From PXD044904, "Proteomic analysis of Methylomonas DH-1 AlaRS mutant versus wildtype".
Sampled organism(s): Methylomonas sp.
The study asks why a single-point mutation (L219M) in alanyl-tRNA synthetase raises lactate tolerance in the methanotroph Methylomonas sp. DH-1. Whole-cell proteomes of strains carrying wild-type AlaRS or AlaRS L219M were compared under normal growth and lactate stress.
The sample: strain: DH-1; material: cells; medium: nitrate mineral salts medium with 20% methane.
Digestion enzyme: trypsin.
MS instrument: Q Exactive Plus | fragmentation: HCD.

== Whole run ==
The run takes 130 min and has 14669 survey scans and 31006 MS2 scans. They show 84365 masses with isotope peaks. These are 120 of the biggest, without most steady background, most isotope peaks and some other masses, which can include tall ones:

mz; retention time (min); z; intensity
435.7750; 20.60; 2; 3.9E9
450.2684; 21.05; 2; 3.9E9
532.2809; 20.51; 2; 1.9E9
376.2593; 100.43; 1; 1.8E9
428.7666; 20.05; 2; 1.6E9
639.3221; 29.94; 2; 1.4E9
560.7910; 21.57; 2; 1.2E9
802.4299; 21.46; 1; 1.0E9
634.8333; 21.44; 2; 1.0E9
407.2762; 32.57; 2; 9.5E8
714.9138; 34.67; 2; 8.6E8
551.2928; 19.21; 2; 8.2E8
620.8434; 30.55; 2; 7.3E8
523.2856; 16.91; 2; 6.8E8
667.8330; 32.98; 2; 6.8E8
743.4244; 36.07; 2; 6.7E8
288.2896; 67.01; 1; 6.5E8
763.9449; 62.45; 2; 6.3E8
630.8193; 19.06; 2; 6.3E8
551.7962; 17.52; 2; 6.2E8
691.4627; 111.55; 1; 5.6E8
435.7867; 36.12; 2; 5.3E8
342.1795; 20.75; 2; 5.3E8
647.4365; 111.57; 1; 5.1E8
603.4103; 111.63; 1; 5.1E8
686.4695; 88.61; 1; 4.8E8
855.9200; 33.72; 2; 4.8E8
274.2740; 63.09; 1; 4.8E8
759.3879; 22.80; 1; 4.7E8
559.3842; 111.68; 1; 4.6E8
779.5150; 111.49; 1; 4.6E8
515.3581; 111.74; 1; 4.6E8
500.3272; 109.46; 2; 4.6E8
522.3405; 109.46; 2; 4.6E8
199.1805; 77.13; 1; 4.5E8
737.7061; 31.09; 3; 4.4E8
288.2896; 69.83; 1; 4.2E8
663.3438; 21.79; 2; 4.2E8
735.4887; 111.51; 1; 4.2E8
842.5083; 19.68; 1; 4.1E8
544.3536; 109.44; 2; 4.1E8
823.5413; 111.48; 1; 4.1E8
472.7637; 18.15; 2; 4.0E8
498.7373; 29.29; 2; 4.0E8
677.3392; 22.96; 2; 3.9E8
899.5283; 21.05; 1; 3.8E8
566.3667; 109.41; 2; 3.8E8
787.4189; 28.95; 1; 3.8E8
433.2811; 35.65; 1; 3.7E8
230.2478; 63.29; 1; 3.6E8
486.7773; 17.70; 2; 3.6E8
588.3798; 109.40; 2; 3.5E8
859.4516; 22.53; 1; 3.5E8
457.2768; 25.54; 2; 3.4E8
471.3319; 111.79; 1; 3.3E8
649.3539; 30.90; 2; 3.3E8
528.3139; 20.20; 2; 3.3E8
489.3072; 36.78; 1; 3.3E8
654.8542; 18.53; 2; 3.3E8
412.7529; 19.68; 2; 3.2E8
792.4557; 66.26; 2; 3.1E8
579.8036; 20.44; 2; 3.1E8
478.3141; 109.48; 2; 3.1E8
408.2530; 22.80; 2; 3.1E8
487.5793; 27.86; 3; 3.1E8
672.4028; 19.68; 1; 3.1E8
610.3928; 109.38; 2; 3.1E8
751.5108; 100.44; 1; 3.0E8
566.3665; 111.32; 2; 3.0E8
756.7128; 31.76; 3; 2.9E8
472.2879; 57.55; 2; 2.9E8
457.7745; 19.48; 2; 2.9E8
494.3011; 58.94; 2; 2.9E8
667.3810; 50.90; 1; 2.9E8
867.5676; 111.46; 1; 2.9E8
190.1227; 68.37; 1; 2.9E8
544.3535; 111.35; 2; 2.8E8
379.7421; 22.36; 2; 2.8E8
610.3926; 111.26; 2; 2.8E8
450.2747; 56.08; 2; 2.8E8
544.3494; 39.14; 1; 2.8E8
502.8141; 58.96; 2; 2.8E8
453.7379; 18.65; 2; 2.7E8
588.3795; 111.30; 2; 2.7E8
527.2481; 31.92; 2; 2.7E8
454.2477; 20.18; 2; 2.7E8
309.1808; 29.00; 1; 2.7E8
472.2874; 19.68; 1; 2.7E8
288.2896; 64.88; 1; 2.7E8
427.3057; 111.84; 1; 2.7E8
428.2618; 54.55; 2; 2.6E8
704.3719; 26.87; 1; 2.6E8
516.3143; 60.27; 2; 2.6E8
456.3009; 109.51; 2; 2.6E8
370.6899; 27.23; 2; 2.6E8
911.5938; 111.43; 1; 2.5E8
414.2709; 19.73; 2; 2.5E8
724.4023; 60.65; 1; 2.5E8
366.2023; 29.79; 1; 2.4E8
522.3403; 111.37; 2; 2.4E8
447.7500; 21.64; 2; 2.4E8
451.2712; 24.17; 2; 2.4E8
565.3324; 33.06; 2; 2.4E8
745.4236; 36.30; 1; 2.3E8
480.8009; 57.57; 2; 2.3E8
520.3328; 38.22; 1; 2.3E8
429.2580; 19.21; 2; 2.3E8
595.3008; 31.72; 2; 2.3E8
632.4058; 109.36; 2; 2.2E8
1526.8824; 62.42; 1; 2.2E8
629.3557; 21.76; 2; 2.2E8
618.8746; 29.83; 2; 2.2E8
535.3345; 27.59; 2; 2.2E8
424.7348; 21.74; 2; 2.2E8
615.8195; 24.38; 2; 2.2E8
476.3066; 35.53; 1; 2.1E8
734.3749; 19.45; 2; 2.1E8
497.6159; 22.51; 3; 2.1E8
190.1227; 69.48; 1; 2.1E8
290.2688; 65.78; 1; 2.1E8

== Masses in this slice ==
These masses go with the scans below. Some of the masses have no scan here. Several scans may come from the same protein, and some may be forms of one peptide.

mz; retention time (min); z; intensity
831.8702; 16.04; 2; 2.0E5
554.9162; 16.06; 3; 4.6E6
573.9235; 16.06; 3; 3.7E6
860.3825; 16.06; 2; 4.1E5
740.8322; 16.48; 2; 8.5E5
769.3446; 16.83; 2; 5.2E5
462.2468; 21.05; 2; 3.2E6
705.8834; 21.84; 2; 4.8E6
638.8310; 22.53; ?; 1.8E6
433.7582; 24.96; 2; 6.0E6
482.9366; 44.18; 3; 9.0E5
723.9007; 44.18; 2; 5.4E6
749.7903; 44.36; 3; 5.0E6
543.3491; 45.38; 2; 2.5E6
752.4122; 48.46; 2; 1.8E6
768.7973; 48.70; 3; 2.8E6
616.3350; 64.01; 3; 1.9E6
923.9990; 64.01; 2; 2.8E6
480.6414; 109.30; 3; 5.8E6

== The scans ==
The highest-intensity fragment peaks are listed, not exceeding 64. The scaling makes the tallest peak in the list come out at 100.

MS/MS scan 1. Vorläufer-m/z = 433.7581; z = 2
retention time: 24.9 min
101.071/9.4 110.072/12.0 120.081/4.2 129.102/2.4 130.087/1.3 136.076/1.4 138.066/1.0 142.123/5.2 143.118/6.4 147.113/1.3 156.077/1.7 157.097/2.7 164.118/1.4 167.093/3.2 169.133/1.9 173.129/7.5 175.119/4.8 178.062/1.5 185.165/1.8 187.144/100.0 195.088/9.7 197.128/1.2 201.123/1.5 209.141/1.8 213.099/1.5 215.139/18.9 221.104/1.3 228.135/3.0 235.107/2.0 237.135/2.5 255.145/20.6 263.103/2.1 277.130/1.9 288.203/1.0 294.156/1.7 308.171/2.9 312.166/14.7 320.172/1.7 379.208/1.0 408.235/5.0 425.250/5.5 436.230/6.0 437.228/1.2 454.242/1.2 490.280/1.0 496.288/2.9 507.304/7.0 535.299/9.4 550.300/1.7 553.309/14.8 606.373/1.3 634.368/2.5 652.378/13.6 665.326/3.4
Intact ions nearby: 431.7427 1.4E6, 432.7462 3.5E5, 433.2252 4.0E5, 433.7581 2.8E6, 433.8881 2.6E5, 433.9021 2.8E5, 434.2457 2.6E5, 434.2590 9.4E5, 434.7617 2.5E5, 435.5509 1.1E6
Identified fragments: {"a2": 187.144, "y2": 255.145, "b2": 215.139, "y6": 553.309, "y3": 312.166, "y7": 652.378, "imm(H)": 110.072, "GH internal": 195.088, "y4": 425.250, "GH-28 internal": 167.093, "VGA internal": 228.135, "LGH internal": 308.171, "y5": 496.288, "VG internal": 157.097, "y2-18": 237.135, "VG-28 internal": 129.102, "y3-18": 294.156, "b2-18": 197.128, "ALGH internal": 379.208}
Likeliest peptide: TIVGALGHV (0.95)

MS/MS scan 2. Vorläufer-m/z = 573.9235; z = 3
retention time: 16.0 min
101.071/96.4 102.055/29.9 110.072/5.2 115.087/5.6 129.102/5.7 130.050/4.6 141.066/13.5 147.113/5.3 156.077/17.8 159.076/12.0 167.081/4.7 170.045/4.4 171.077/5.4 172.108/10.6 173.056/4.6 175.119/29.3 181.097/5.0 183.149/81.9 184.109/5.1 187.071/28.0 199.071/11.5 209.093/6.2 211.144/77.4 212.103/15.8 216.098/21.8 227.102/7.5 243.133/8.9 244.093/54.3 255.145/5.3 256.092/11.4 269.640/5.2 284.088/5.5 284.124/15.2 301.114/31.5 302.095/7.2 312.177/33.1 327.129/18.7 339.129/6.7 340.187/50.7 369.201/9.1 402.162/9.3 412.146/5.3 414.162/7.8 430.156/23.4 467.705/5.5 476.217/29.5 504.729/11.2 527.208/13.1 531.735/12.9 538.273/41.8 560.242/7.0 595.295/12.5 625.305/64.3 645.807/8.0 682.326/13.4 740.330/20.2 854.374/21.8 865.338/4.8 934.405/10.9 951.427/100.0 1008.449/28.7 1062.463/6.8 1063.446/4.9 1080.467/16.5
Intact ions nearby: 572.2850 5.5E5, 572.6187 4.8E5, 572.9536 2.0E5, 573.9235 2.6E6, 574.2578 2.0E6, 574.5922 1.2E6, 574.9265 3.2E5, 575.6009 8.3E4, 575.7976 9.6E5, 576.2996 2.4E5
Identified fragments: {"y8": 951.427, "a1": 101.071, "PL-28 internal": 183.149, "PL internal": 211.144, "y5": 625.305, "b2": 244.093, "EPL internal": 340.187, "y4": 538.273, "y2": 312.177, "b3": 301.114, "imm(E)": 102.055, "y8^2": 476.217, "y1": 175.119, "GE internal": 187.071, "b4": 430.156, "y7": 854.374, "a2": 216.098, "y6": 740.330, "PND internal": 327.129, "y9": 1080.467, "PN internal": 212.103, "GEP internal": 284.124, "b5": 527.208, "y9-18^2": 531.735, "GE-28 internal": 159.076, "y8-17": 934.405, "a4": 402.162, "LE internal": 243.133, "y11^2": 645.807, "PNDS internal": 414.162, "EP internal": 227.102, "y9-18": 1062.463, "EP-18 internal": 209.093, "y8-17^2": 467.705, "b4-18": 412.146, "imm(H)": 110.072, "y4^2": 269.640, "PN-28 internal": 184.109, "y9-17": 1063.446, "DG internal": 173.056}
Likeliest peptide: [Carbamidomethyl]-ADGEPLEPNDSPEHR (0.65)

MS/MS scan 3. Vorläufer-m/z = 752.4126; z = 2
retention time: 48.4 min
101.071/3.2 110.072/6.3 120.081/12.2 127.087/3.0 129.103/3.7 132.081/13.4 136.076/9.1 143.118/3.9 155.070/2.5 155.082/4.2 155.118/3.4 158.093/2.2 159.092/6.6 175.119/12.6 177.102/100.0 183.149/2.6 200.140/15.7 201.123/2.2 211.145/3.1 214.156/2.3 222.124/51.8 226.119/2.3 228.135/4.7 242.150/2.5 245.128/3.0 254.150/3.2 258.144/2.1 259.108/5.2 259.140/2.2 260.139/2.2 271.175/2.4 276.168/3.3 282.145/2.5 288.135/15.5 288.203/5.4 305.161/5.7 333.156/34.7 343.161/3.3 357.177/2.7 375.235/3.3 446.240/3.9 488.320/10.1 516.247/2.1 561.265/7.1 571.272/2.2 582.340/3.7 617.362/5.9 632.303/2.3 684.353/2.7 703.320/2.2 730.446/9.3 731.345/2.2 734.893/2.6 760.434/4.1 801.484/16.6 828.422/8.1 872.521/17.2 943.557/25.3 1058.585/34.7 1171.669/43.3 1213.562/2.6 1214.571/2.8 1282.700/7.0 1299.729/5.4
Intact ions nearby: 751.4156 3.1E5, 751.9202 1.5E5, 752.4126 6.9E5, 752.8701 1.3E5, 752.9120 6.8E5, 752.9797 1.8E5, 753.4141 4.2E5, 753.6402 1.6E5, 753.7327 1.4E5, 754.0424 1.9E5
Identified fragments: {"a1": 177.102, "y11": 1171.669, "y10": 1058.585, "b2": 333.156, "y9": 943.557, "y8": 872.521, "y7": 801.484, "y1": 175.119, "imm(F)": 120.081, "y4": 488.320, "y6": 730.446, "b4": 561.265, "y12-17": 1282.700, "y5": 617.362, "a2": 305.161, "y12": 1299.729, "b3": 446.240, "y2": 276.168, "y3": 375.235, "imm(Q)": 101.071, "QLD internal": 357.177, "QL internal": 242.150, "QL-28 internal": 214.156, "b5": 632.303, "y2-17": 259.140, "VT internal": 201.123, "y1-17": 158.093}
Likeliest peptide: [Carbamidomethyl]-FQLDAAALELVTR (0.85)

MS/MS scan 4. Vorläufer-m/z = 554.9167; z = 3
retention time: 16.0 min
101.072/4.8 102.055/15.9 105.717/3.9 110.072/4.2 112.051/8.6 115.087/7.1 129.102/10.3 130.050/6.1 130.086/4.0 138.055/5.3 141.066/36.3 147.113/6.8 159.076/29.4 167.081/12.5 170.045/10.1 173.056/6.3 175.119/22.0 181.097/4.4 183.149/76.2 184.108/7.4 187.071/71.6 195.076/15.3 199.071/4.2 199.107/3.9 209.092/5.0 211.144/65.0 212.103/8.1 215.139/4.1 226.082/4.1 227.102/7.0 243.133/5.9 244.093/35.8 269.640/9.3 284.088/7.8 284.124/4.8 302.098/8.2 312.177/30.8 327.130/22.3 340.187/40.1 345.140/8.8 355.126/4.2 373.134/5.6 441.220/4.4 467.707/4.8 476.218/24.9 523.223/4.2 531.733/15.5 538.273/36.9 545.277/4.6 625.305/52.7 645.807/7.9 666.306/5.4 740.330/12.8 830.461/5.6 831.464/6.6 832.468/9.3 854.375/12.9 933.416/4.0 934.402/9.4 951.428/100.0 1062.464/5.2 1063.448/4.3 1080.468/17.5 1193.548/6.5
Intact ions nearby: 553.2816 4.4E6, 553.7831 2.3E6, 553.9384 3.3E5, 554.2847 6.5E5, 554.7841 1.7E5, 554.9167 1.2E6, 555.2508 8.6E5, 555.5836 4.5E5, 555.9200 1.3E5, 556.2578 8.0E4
Identified fragments: {"y8": 951.428, "PL-28 internal": 183.149, "b2": 187.071, "PL internal": 211.144, "y5": 625.305, "EPL internal": 340.187, "y4": 538.273, "b3": 244.093, "y2": 312.177, "a2": 159.076, "y8^2": 476.218, "PND internal": 327.130, "y1": 175.119, "y9": 1080.468, "imm(E)": 102.055, "y9-18^2": 531.733, "y7": 854.375, "y6": 740.330, "y8-17": 934.402, "y4^2": 269.640, "a4": 345.140, "DGE internal": 302.098, "PN internal": 212.103, "y11^2": 645.807, "DGE-18 internal": 284.088, "PN-28 internal": 184.108, "EP internal": 227.102, "y10": 1193.548, "DG internal": 173.056, "LE internal": 243.133, "b4": 373.134, "PLEPND internal": 666.306, "y9-18": 1062.464, "EP-18 internal": 209.092, "y8-17^2": 467.707, "GEP internal": 284.124, "y3": 441.220, "y9-17": 1063.448, "b4-18": 355.126, "imm(H)": 110.072, "b3-18": 226.082, "LE-28 internal": 215.139, "y8-18": 933.416, "EP-28 internal": 199.107}
Likeliest peptide: ADGEPLEPNDSPEHR (0.99)

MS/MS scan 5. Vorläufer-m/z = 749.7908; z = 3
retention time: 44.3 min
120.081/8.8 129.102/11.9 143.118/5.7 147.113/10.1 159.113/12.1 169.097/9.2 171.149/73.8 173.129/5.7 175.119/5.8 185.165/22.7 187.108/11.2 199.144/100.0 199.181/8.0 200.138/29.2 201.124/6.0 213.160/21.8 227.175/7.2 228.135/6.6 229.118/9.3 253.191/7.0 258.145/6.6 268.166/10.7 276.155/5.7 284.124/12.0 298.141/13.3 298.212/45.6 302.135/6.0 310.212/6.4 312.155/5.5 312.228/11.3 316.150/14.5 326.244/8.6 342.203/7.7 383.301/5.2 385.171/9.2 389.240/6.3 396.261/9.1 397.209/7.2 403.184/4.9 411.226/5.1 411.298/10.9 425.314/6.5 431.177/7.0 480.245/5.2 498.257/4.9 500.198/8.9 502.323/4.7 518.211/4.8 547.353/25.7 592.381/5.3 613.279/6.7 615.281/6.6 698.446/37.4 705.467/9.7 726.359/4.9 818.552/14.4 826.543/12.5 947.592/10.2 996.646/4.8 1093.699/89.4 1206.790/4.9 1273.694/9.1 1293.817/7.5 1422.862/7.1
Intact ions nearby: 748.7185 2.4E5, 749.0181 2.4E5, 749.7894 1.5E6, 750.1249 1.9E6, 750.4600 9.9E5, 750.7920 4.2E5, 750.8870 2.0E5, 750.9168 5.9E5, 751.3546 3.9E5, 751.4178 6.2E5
Identified fragments: {"b2": 199.144, "y10": 1093.699, "a2": 171.149, "b3": 298.212, "y6": 698.446, "y10^2": 547.353, "VL-28 internal": 185.165, "VL internal": 213.160, "LDS internal": 316.150, "LDS-18 internal": 298.141, "y7": 826.543, "SV-28 internal": 159.113, "DSV-18 internal": 284.124, "y1-18": 129.102, "VVL internal": 312.228, "SV internal": 187.108, "b4": 411.298, "PAV internal": 268.166, "y1": 147.113, "LD internal": 229.118, "PA internal": 169.097, "PAVK internal": 396.261, "VLL internal": 326.244, "LL-28 internal": 199.181, "LLD internal": 342.203, "y12": 1293.817, "LL internal": 227.175, "y13": 1422.862, "DSVE internal": 431.177, "y2-18": 258.145, "VVLL internal": 425.314, "PVL internal": 310.212, "y3": 389.240, "SI internal": 201.124, "DSV internal": 302.135, "SI-28 internal": 173.129, "y2": 276.155, "PAVKPV internal": 592.381, "a4": 383.301, "SVES internal": 403.184, "y11": 1206.790, "y9": 996.646, "y4": 502.323}
Likeliest peptide: VVVLLDSVESIPAVKPVLLEK (0.99)

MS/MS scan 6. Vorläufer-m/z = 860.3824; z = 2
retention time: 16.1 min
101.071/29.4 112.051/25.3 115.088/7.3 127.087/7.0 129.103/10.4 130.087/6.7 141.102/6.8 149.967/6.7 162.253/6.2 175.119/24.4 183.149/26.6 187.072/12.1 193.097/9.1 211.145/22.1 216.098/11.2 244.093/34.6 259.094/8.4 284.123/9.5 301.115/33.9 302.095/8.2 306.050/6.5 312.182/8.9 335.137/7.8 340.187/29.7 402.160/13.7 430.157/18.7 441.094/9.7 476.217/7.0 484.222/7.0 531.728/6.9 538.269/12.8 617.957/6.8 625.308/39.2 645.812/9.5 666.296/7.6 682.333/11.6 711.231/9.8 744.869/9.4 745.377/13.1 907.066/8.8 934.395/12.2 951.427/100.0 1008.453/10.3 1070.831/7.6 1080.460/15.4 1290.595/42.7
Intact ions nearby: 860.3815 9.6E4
Relative to scan 4, the neutral mass is about 57.02 Da heavier. The peaks in common include scan 4's y1, y2, y4, y5, y8, y8^2, y9 and y11^2. Shifted by that mass: that scan's b2 to 244.093, b3 to 301.115, b4 to 430.157.
Identified fragments: {"y8": 951.427, "y11": 1290.595, "y5": 625.308, "b2": 244.093, "b3": 301.115, "EPL internal": 340.187, "a1": 101.071, "PL-28 internal": 183.149, "y1": 175.119, "PL internal": 211.145, "b4": 430.157, "y9": 1080.460, "a4": 402.160, "y4": 538.269, "y8-17": 934.395, "GE internal": 187.072, "a2": 216.098, "y11^2": 645.812, "GEP internal": 284.123, "y2": 312.182, "y8^2": 476.217, "y9-18^2": 531.728}
Likeliest peptide: [Carbamidomethyl]-ADGEPLEPNDSPEHR (0.70)

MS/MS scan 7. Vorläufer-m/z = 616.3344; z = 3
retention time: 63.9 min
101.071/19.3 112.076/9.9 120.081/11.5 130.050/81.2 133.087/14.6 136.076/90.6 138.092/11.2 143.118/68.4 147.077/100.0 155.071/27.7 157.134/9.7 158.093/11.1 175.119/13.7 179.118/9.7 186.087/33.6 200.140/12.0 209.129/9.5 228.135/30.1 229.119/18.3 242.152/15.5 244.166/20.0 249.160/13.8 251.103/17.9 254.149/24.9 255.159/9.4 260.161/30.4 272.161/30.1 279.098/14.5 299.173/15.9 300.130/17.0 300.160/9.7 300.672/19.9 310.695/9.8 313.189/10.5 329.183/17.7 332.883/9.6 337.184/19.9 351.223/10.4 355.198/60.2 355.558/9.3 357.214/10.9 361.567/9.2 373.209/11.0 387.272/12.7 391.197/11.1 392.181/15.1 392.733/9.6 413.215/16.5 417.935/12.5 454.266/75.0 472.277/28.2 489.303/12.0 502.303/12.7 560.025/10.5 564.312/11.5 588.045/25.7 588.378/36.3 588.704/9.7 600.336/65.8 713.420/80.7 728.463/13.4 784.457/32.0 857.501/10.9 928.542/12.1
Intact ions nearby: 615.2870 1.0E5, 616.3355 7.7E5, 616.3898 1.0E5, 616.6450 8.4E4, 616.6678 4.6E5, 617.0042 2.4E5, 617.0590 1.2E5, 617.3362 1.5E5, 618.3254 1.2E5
Identified fragments: {"y1": 147.077, "imm(Y)": 136.076, "y1-17": 130.050, "b6": 713.420, "b4-18": 454.266, "a1": 143.118, "b5": 600.336, "b3-18": 355.198, "NA internal": 186.087, "b7": 784.457, "y2": 260.161, "VQ internal": 228.135, "b2": 272.161, "b4": 472.277, "b2-18": 254.149, "a2": 244.166, "imm(Q)": 101.071, "ID internal": 229.119, "DY-28 internal": 251.103, "TVQ internal": 329.183, "NAN internal": 300.130, "INAN internal": 413.215, "INA internal": 299.173, "y2-18": 242.152, "IDY internal": 392.181, "DY internal": 279.098, "VQ-28 internal": 200.140, "NA-28 internal": 158.093, "YIN internal": 391.197, "b3": 373.209, "QLA internal": 313.189}
Likeliest peptide: [Carbamidomethyl]-ITTVQLAIDYINANLQ (0.75)

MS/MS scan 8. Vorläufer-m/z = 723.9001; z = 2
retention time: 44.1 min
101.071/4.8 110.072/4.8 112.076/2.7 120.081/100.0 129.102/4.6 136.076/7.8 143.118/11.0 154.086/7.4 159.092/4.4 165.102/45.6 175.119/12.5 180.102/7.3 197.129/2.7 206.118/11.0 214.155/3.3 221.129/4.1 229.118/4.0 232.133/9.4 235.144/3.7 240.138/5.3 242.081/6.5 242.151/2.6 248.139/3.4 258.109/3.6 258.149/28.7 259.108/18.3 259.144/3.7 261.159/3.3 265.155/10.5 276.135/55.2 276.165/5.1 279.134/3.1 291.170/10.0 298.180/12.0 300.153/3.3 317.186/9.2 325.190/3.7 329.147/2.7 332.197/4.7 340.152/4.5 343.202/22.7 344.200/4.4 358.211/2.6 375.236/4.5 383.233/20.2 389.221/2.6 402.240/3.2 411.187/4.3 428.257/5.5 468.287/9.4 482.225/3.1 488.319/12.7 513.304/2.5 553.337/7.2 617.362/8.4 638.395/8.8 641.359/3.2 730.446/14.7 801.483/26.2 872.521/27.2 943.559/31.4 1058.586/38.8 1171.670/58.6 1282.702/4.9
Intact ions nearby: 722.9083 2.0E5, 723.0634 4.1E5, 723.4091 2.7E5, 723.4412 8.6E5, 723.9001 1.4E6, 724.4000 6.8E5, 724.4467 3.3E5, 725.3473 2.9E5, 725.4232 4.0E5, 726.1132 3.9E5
Relative to scan 3, this peptide measures about 57.03 Da lighter. The peaks in common include that scan's y4, y5, y6, y7, y8, y9, y10 and y11. Shifted by that mass: that scan's b2 to 276.135, b3 to 389.221.
Identified fragments: {"imm(F)": 120.081, "y11": 1171.670, "b2": 276.135, "y10": 1058.586, "y9": 943.559, "y8": 872.521, "y7": 801.483, "b2-17": 259.108, "y6": 730.446, "y4": 488.319, "y1": 175.119, "y5": 617.362, "y2": 276.165, "y12-17": 1282.702, "imm(Q)": 101.071, "y3": 375.236, "LD internal": 229.118, "DAA internal": 258.109, "a2": 248.139, "LDA internal": 300.153, "QL-28 internal": 214.155, "y12-18^2": 641.359, "DAAA internal": 329.147, "y3-17": 358.211, "b3": 389.221, "QL internal": 242.151}
Likeliest peptide: FQLDAAALELVTR (0.99)

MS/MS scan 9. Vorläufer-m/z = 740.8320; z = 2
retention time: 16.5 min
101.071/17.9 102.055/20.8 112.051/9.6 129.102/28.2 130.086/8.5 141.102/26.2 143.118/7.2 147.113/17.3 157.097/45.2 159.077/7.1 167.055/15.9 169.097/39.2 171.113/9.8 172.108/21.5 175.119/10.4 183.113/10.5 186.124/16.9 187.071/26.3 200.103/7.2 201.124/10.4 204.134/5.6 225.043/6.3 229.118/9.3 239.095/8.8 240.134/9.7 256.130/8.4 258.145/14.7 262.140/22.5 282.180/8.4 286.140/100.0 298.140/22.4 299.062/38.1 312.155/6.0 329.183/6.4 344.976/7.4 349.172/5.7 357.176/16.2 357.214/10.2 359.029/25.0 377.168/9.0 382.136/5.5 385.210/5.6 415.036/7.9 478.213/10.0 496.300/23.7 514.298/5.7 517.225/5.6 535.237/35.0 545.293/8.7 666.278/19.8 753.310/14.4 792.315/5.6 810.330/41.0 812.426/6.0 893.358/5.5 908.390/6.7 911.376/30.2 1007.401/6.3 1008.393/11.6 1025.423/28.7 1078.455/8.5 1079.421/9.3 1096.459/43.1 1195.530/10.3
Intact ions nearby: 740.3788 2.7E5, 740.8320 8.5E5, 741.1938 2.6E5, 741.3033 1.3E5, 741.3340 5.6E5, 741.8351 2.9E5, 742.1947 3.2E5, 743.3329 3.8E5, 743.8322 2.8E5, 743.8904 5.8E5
Identified fragments: {"b3": 286.140, "b2": 157.097, "y11": 1096.459, "y8": 810.330, "y5": 535.237, "y9": 911.376, "y10": 1025.423, "a2": 129.102, "GE internal": 187.071, "y2": 262.140, "imm(E)": 102.055, "y6": 666.278, "y1": 147.113, "GEVA internal": 357.176, "a3": 258.145, "y7": 753.310, "y10-17": 1008.393, "EV-28 internal": 201.124, "y12": 1195.530, "a4": 357.214, "y4": 478.213, "VA internal": 171.113, "EV internal": 229.118, "y3": 377.168, "y1-17": 130.086, "y11-18": 1078.455, "VA-28 internal": 143.118, "TG internal": 159.077, "y5-18": 517.225, "b4": 385.210, "y8-18": 792.315}
Likeliest peptide: VGEVANTGSMGTDDK (0.99)

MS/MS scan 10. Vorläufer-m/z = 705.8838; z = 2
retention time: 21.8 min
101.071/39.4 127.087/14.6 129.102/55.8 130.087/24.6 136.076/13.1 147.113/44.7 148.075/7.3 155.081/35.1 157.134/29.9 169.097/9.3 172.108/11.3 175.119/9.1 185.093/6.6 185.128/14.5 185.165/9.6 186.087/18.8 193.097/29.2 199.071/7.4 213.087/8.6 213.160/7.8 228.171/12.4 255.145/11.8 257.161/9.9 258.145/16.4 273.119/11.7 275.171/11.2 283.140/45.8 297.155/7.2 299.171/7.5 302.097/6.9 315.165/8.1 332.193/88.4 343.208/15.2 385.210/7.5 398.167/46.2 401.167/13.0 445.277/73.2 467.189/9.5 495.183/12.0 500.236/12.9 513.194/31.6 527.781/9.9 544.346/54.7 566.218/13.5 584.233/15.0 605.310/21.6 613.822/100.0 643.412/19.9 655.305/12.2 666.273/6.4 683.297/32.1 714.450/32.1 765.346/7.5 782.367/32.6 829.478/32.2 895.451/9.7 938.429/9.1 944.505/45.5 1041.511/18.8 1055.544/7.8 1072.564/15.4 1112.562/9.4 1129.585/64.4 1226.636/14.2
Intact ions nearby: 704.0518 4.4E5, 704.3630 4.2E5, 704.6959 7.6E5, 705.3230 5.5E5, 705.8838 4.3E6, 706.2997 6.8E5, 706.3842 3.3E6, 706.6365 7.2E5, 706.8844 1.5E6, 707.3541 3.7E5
Identified fragments: {"y12^2": 613.822, "y3": 332.193, "y4": 445.277, "y11": 1129.585, "y1-18": 129.102, "y5": 544.346, "PGQD internal": 398.167, "PGQ internal": 283.140, "y9": 944.505, "y1": 147.113, "imm(Q)": 101.071, "PG internal": 155.081, "y8": 829.478, "y7": 714.450, "PGQDD internal": 513.194, "a2": 157.134, "y1-17": 130.087, "y12-17^2": 605.310, "y6": 643.412, "GQ internal": 186.087, "y2-17": 258.145, "y10": 1072.564, "PGQDDA internal": 584.233, "PG-28 internal": 127.087, "b2": 185.128, "y12": 1226.636, "DDAV internal": 401.167, "y2": 275.171, "y2-18": 257.161, "y10-18^2": 527.781, "VI-28 internal": 185.165, "y11-17": 1112.562, "AP internal": 169.097, "y3-17": 315.165, "y10-17": 1055.544, "VI internal": 213.160, "IGQ internal": 299.171, "DAVV internal": 385.210, "DDA internal": 302.097}
Likeliest peptide: LAPGQDDAVVIGQK (0.99)

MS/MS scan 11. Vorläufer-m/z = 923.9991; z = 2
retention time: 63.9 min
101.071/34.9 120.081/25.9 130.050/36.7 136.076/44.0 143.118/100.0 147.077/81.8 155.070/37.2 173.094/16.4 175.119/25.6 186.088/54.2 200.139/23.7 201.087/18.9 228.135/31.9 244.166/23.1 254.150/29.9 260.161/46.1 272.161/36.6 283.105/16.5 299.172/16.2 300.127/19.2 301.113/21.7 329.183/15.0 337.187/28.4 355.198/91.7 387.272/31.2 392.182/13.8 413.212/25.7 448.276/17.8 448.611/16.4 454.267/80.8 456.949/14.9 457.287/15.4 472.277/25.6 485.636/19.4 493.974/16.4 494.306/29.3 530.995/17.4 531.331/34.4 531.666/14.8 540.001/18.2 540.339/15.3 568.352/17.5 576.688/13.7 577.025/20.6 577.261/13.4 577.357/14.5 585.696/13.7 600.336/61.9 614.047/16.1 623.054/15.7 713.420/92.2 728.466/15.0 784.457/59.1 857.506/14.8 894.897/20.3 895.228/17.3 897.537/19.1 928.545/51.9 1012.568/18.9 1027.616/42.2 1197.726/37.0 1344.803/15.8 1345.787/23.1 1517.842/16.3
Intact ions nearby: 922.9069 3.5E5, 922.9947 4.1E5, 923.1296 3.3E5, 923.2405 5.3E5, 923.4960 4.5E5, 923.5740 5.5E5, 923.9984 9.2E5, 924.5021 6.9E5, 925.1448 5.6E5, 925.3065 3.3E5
Identified fragments: {"a1": 143.118, "b6": 713.420, "b3-18": 355.198, "y1": 147.077, "b4-18": 454.267, "b5": 600.336, "b7": 784.457, "NA internal": 186.088, "y2": 260.161, "imm(Y)": 136.076, "y1-17": 130.050, "b2": 272.161, "imm(Q)": 101.071, "VQ internal": 228.135, "b2-18": 254.150, "INAN internal": 413.212, "b4": 472.277, "VQ-28 internal": 200.139, "a2": 244.166, "b8": 897.537, "b9": 1012.568, "INA internal": 299.172, "TVQ internal": 329.183, "IDY internal": 392.182}
Likeliest peptide: [Carbamidomethyl]-ITTVQLAIDYINANLQ (0.75)

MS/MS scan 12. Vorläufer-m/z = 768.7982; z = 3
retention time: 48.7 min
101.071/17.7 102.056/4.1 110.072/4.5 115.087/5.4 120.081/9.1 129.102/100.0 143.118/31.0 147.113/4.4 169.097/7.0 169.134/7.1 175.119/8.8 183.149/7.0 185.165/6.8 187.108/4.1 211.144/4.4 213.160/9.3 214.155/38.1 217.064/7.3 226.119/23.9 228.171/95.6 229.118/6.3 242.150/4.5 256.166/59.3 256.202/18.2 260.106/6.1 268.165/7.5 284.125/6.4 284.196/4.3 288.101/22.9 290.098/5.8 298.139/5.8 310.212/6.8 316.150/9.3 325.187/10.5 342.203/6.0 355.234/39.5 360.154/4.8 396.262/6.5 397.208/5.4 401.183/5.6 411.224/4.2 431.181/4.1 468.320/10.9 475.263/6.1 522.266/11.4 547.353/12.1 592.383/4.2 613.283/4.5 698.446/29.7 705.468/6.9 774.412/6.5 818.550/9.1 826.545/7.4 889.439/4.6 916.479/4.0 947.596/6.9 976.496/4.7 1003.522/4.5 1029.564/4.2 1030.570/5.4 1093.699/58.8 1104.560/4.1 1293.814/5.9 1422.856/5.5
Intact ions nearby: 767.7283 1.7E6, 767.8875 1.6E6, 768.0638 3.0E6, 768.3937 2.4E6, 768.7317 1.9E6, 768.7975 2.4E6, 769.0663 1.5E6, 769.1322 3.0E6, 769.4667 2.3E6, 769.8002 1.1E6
Identified fragments: {"a1": 129.102, "a2": 228.171, "b2": 256.166, "y10": 1093.699, "b3": 355.234, "y6": 698.446, "y10^2": 547.353, "b4": 468.320, "LDS internal": 316.150, "VL internal": 213.160, "PAV internal": 268.165, "y7": 826.545, "IP-28 internal": 183.149, "PA internal": 169.097, "VL-28 internal": 185.165, "PVL internal": 310.212, "PAVK internal": 396.262, "LD internal": 229.118, "LLD internal": 342.203, "y12": 1293.814, "LDS-18 internal": 298.139, "y13": 1422.856, "IP internal": 211.144, "y1": 147.113, "PAVKPV internal": 592.383, "imm(E)": 102.056, "DSVE internal": 431.181, "SV internal": 187.108}
Likeliest peptide: [Carbamidomethyl]-VVVLLDSVESIPAVKPVLLEK (0.40)

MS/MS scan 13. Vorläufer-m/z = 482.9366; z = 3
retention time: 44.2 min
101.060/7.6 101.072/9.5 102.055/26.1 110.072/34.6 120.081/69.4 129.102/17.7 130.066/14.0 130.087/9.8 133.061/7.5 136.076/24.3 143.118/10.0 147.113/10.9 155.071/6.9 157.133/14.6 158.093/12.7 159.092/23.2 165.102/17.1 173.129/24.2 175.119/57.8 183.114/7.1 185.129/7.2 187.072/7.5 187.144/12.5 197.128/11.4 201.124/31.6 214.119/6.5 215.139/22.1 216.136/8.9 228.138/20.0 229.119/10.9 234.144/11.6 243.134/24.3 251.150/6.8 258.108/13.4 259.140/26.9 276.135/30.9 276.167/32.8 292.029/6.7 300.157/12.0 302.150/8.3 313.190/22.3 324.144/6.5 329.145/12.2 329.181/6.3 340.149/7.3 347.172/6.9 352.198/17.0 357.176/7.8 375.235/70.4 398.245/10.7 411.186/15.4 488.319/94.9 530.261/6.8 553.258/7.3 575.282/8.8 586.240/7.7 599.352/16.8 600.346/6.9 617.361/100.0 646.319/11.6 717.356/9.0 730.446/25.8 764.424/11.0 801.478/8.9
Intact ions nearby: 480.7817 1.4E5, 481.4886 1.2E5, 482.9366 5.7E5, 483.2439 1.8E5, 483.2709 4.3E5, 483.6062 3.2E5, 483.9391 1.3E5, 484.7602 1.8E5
Same neutral mass as scan 8, in a different charge state and at about the same time. Recurring here: that scan's b2, y1, y2, y3, y4, y5, y6 and y7.
Identified fragments: {"y5": 617.361, "y4": 488.319, "y3": 375.235, "imm(F)": 120.081, "y1": 175.119, "y2": 276.167, "VT internal": 201.124, "b2": 276.135, "y2-17": 259.140, "imm(E)": 102.055, "y6": 730.446, "LE internal": 243.134, "VT-28 internal": 173.129, "LE-28 internal": 215.139, "y5-18": 599.352, "AL-28 internal": 157.133, "DAA internal": 258.108, "y1-17": 158.093, "DAAA internal": 329.145, "LDA internal": 300.157, "b6": 646.319, "LD internal": 229.119, "imm(Q)": 101.072, "b7": 717.356, "y7": 801.478, "b5": 575.282, "QLD internal": 357.176, "DA internal": 187.072, "AL internal": 185.129, "VT-18 internal": 183.114, "AAA internal": 214.119}
Likeliest peptide: FQLDAAALELVTR (0.99)

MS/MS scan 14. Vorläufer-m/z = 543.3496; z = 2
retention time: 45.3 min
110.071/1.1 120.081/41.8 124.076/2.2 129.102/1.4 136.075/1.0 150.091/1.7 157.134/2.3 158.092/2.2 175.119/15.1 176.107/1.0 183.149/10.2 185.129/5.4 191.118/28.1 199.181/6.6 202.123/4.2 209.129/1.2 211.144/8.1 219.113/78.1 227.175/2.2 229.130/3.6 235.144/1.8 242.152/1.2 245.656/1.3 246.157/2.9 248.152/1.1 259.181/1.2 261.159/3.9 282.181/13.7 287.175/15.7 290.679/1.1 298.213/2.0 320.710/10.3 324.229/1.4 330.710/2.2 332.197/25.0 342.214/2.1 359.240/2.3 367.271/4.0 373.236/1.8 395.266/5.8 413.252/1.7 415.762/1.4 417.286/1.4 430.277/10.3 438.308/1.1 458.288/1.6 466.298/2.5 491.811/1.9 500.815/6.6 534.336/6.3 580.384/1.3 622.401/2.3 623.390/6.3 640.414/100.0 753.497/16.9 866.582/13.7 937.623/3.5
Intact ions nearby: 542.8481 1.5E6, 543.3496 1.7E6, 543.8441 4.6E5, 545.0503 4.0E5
Identified fragments: {"y6": 640.414, "b2": 219.113, "imm(F)": 120.081, "a2": 191.118, "b3": 332.197, "y7": 753.497, "y1": 175.119, "PLA internal": 282.181, "y8": 866.582, "y6^2": 320.710, "y4": 430.277, "LP-28 internal": 183.149, "LP internal": 211.144, "LL-28 internal": 199.181, "p-17^2": 534.336, "y6-17": 623.390, "ALLP internal": 395.266, "AL internal": 185.129, "y2-17": 229.130, "y9": 937.623, "y2": 246.157, "AL-28 internal": 157.134, "y3": 359.240, "LL internal": 227.175, "y1-17": 158.092, "y3-17": 342.214, "ALL internal": 298.213, "y4-17": 413.252, "LLP internal": 324.229}
Likeliest peptide: FALLPLALAR with an M+1 precursor (0.99)

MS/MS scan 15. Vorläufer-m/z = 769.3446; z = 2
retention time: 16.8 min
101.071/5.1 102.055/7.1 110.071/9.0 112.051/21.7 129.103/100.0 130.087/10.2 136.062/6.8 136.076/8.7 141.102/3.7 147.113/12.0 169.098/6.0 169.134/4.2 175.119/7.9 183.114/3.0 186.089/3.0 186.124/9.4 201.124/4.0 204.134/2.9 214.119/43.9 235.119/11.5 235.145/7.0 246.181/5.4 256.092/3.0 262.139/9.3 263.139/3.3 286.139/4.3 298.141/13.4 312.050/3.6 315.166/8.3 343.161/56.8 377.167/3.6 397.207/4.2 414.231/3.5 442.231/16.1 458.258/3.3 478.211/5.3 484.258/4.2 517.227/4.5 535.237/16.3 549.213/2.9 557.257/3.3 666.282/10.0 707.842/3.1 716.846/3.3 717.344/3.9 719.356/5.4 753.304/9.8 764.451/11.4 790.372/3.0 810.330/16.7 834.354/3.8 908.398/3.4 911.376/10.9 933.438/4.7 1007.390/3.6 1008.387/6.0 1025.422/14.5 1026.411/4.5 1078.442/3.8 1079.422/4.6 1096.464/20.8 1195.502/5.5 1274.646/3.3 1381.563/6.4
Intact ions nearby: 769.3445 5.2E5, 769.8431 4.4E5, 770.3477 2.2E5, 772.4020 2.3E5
Compared with scan 9, this peptide measures about 57.03 Da heavier. The peaks in common include that scan's y4, y5, y6, y7, y8, y9, y10 and y11. Moved by the same mass: scan 9's b2 to 214.119, b3 to 343.161, b4 to 442.231.
Identified fragments: {"a1": 129.103, "b3": 343.161, "b2": 214.119, "y11": 1096.464, "y8": 810.330, "y5": 535.237, "b4": 442.231, "y10": 1025.422, "y1": 147.113, "y9": 911.376, "y1-17": 130.087, "y6": 666.282, "y7": 753.304, "a2": 186.124, "y2": 262.139, "a3": 315.166, "imm(E)": 102.055, "y10-17": 1008.387, "y4": 478.211, "y11-17": 1079.422, "y5-18": 517.227, "GEV internal": 286.139, "y11-18": 1078.442, "y3": 377.167, "AN internal": 186.089}
Likeliest peptide: [Carbamidomethyl]-VGEVANTGSMGTDDK (0.75)

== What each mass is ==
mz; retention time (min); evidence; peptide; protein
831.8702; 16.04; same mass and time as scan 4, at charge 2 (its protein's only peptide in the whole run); ADGEPLEPNDSPEHR; Type IV secretion protein DotU (A0A177NLG7) (rests on one peptide)
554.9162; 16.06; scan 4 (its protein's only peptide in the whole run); ADGEPLEPNDSPEHR; Type IV secretion protein DotU (A0A177NLG7) (rests on one peptide)
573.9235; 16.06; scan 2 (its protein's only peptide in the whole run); [Carbamidomethyl]-ADGEPLEPNDSPEHR (uncertain); Type IV secretion protein DotU (A0A177NLG7), if the peptide is right (rests on one peptide)
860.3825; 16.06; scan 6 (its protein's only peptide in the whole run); [Carbamidomethyl]-ADGEPLEPNDSPEHR (uncertain); Type IV secretion protein DotU (A0A177NLG7), if the peptide is right (rests on one peptide)
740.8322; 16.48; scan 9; VGEVANTGSMGTDDK; ABC transporter permease (A0A177N3J0)
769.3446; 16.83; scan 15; [Carbamidomethyl]-VGEVANTGSMGTDDK (uncertain); ABC transporter permease (A0A177N3J0), if the peptide is right
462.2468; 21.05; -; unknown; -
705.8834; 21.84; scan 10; LAPGQDDAVVIGQK; ABC transporter permease (A0A177N3J0)
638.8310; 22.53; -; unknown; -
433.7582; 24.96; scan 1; TIVGALGHV; ABC transporter permease (A0A177N3J0)
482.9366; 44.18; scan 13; FQLDAAALELVTR; ABC transporter permease (A0A177N3J0)
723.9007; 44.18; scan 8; FQLDAAALELVTR; ABC transporter permease (A0A177N3J0)
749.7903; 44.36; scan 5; VVVLLDSVESIPAVKPVLLEK; a variant or close relative of ABC transporter permease (A0A177N3J0)
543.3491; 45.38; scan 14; FALLPLALAR with an M+1 precursor; ABC transporter permease (A0A177N3J0)
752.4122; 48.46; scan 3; [Carbamidomethyl]-FQLDAAALELVTR; ABC transporter permease (A0A177N3J0)
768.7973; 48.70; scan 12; [Carbamidomethyl]-VVVLLDSVESIPAVKPVLLEK (only a guess); a variant or close relative of ABC transporter permease (A0A177N3J0), if the peptide is right
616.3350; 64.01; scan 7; [Carbamidomethyl]-ITTVQLAIDYINANLQ (uncertain); Acyl carrier protein (A0AA91DA21), if the peptide is right
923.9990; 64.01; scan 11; [Carbamidomethyl]-ITTVQLAIDYINANLQ (uncertain); Acyl carrier protein (A0AA91DA21), if the peptide is right
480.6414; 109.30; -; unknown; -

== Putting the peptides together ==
- Scans 1, 3, 5, 8, 9, 10, 13 and 14: 6 peptides of ABC transporter permease (A1507_01645, A0A177N3J0, Methylomonas koyamae) or of its close relatives. Scans 12 and 15 may belong here too.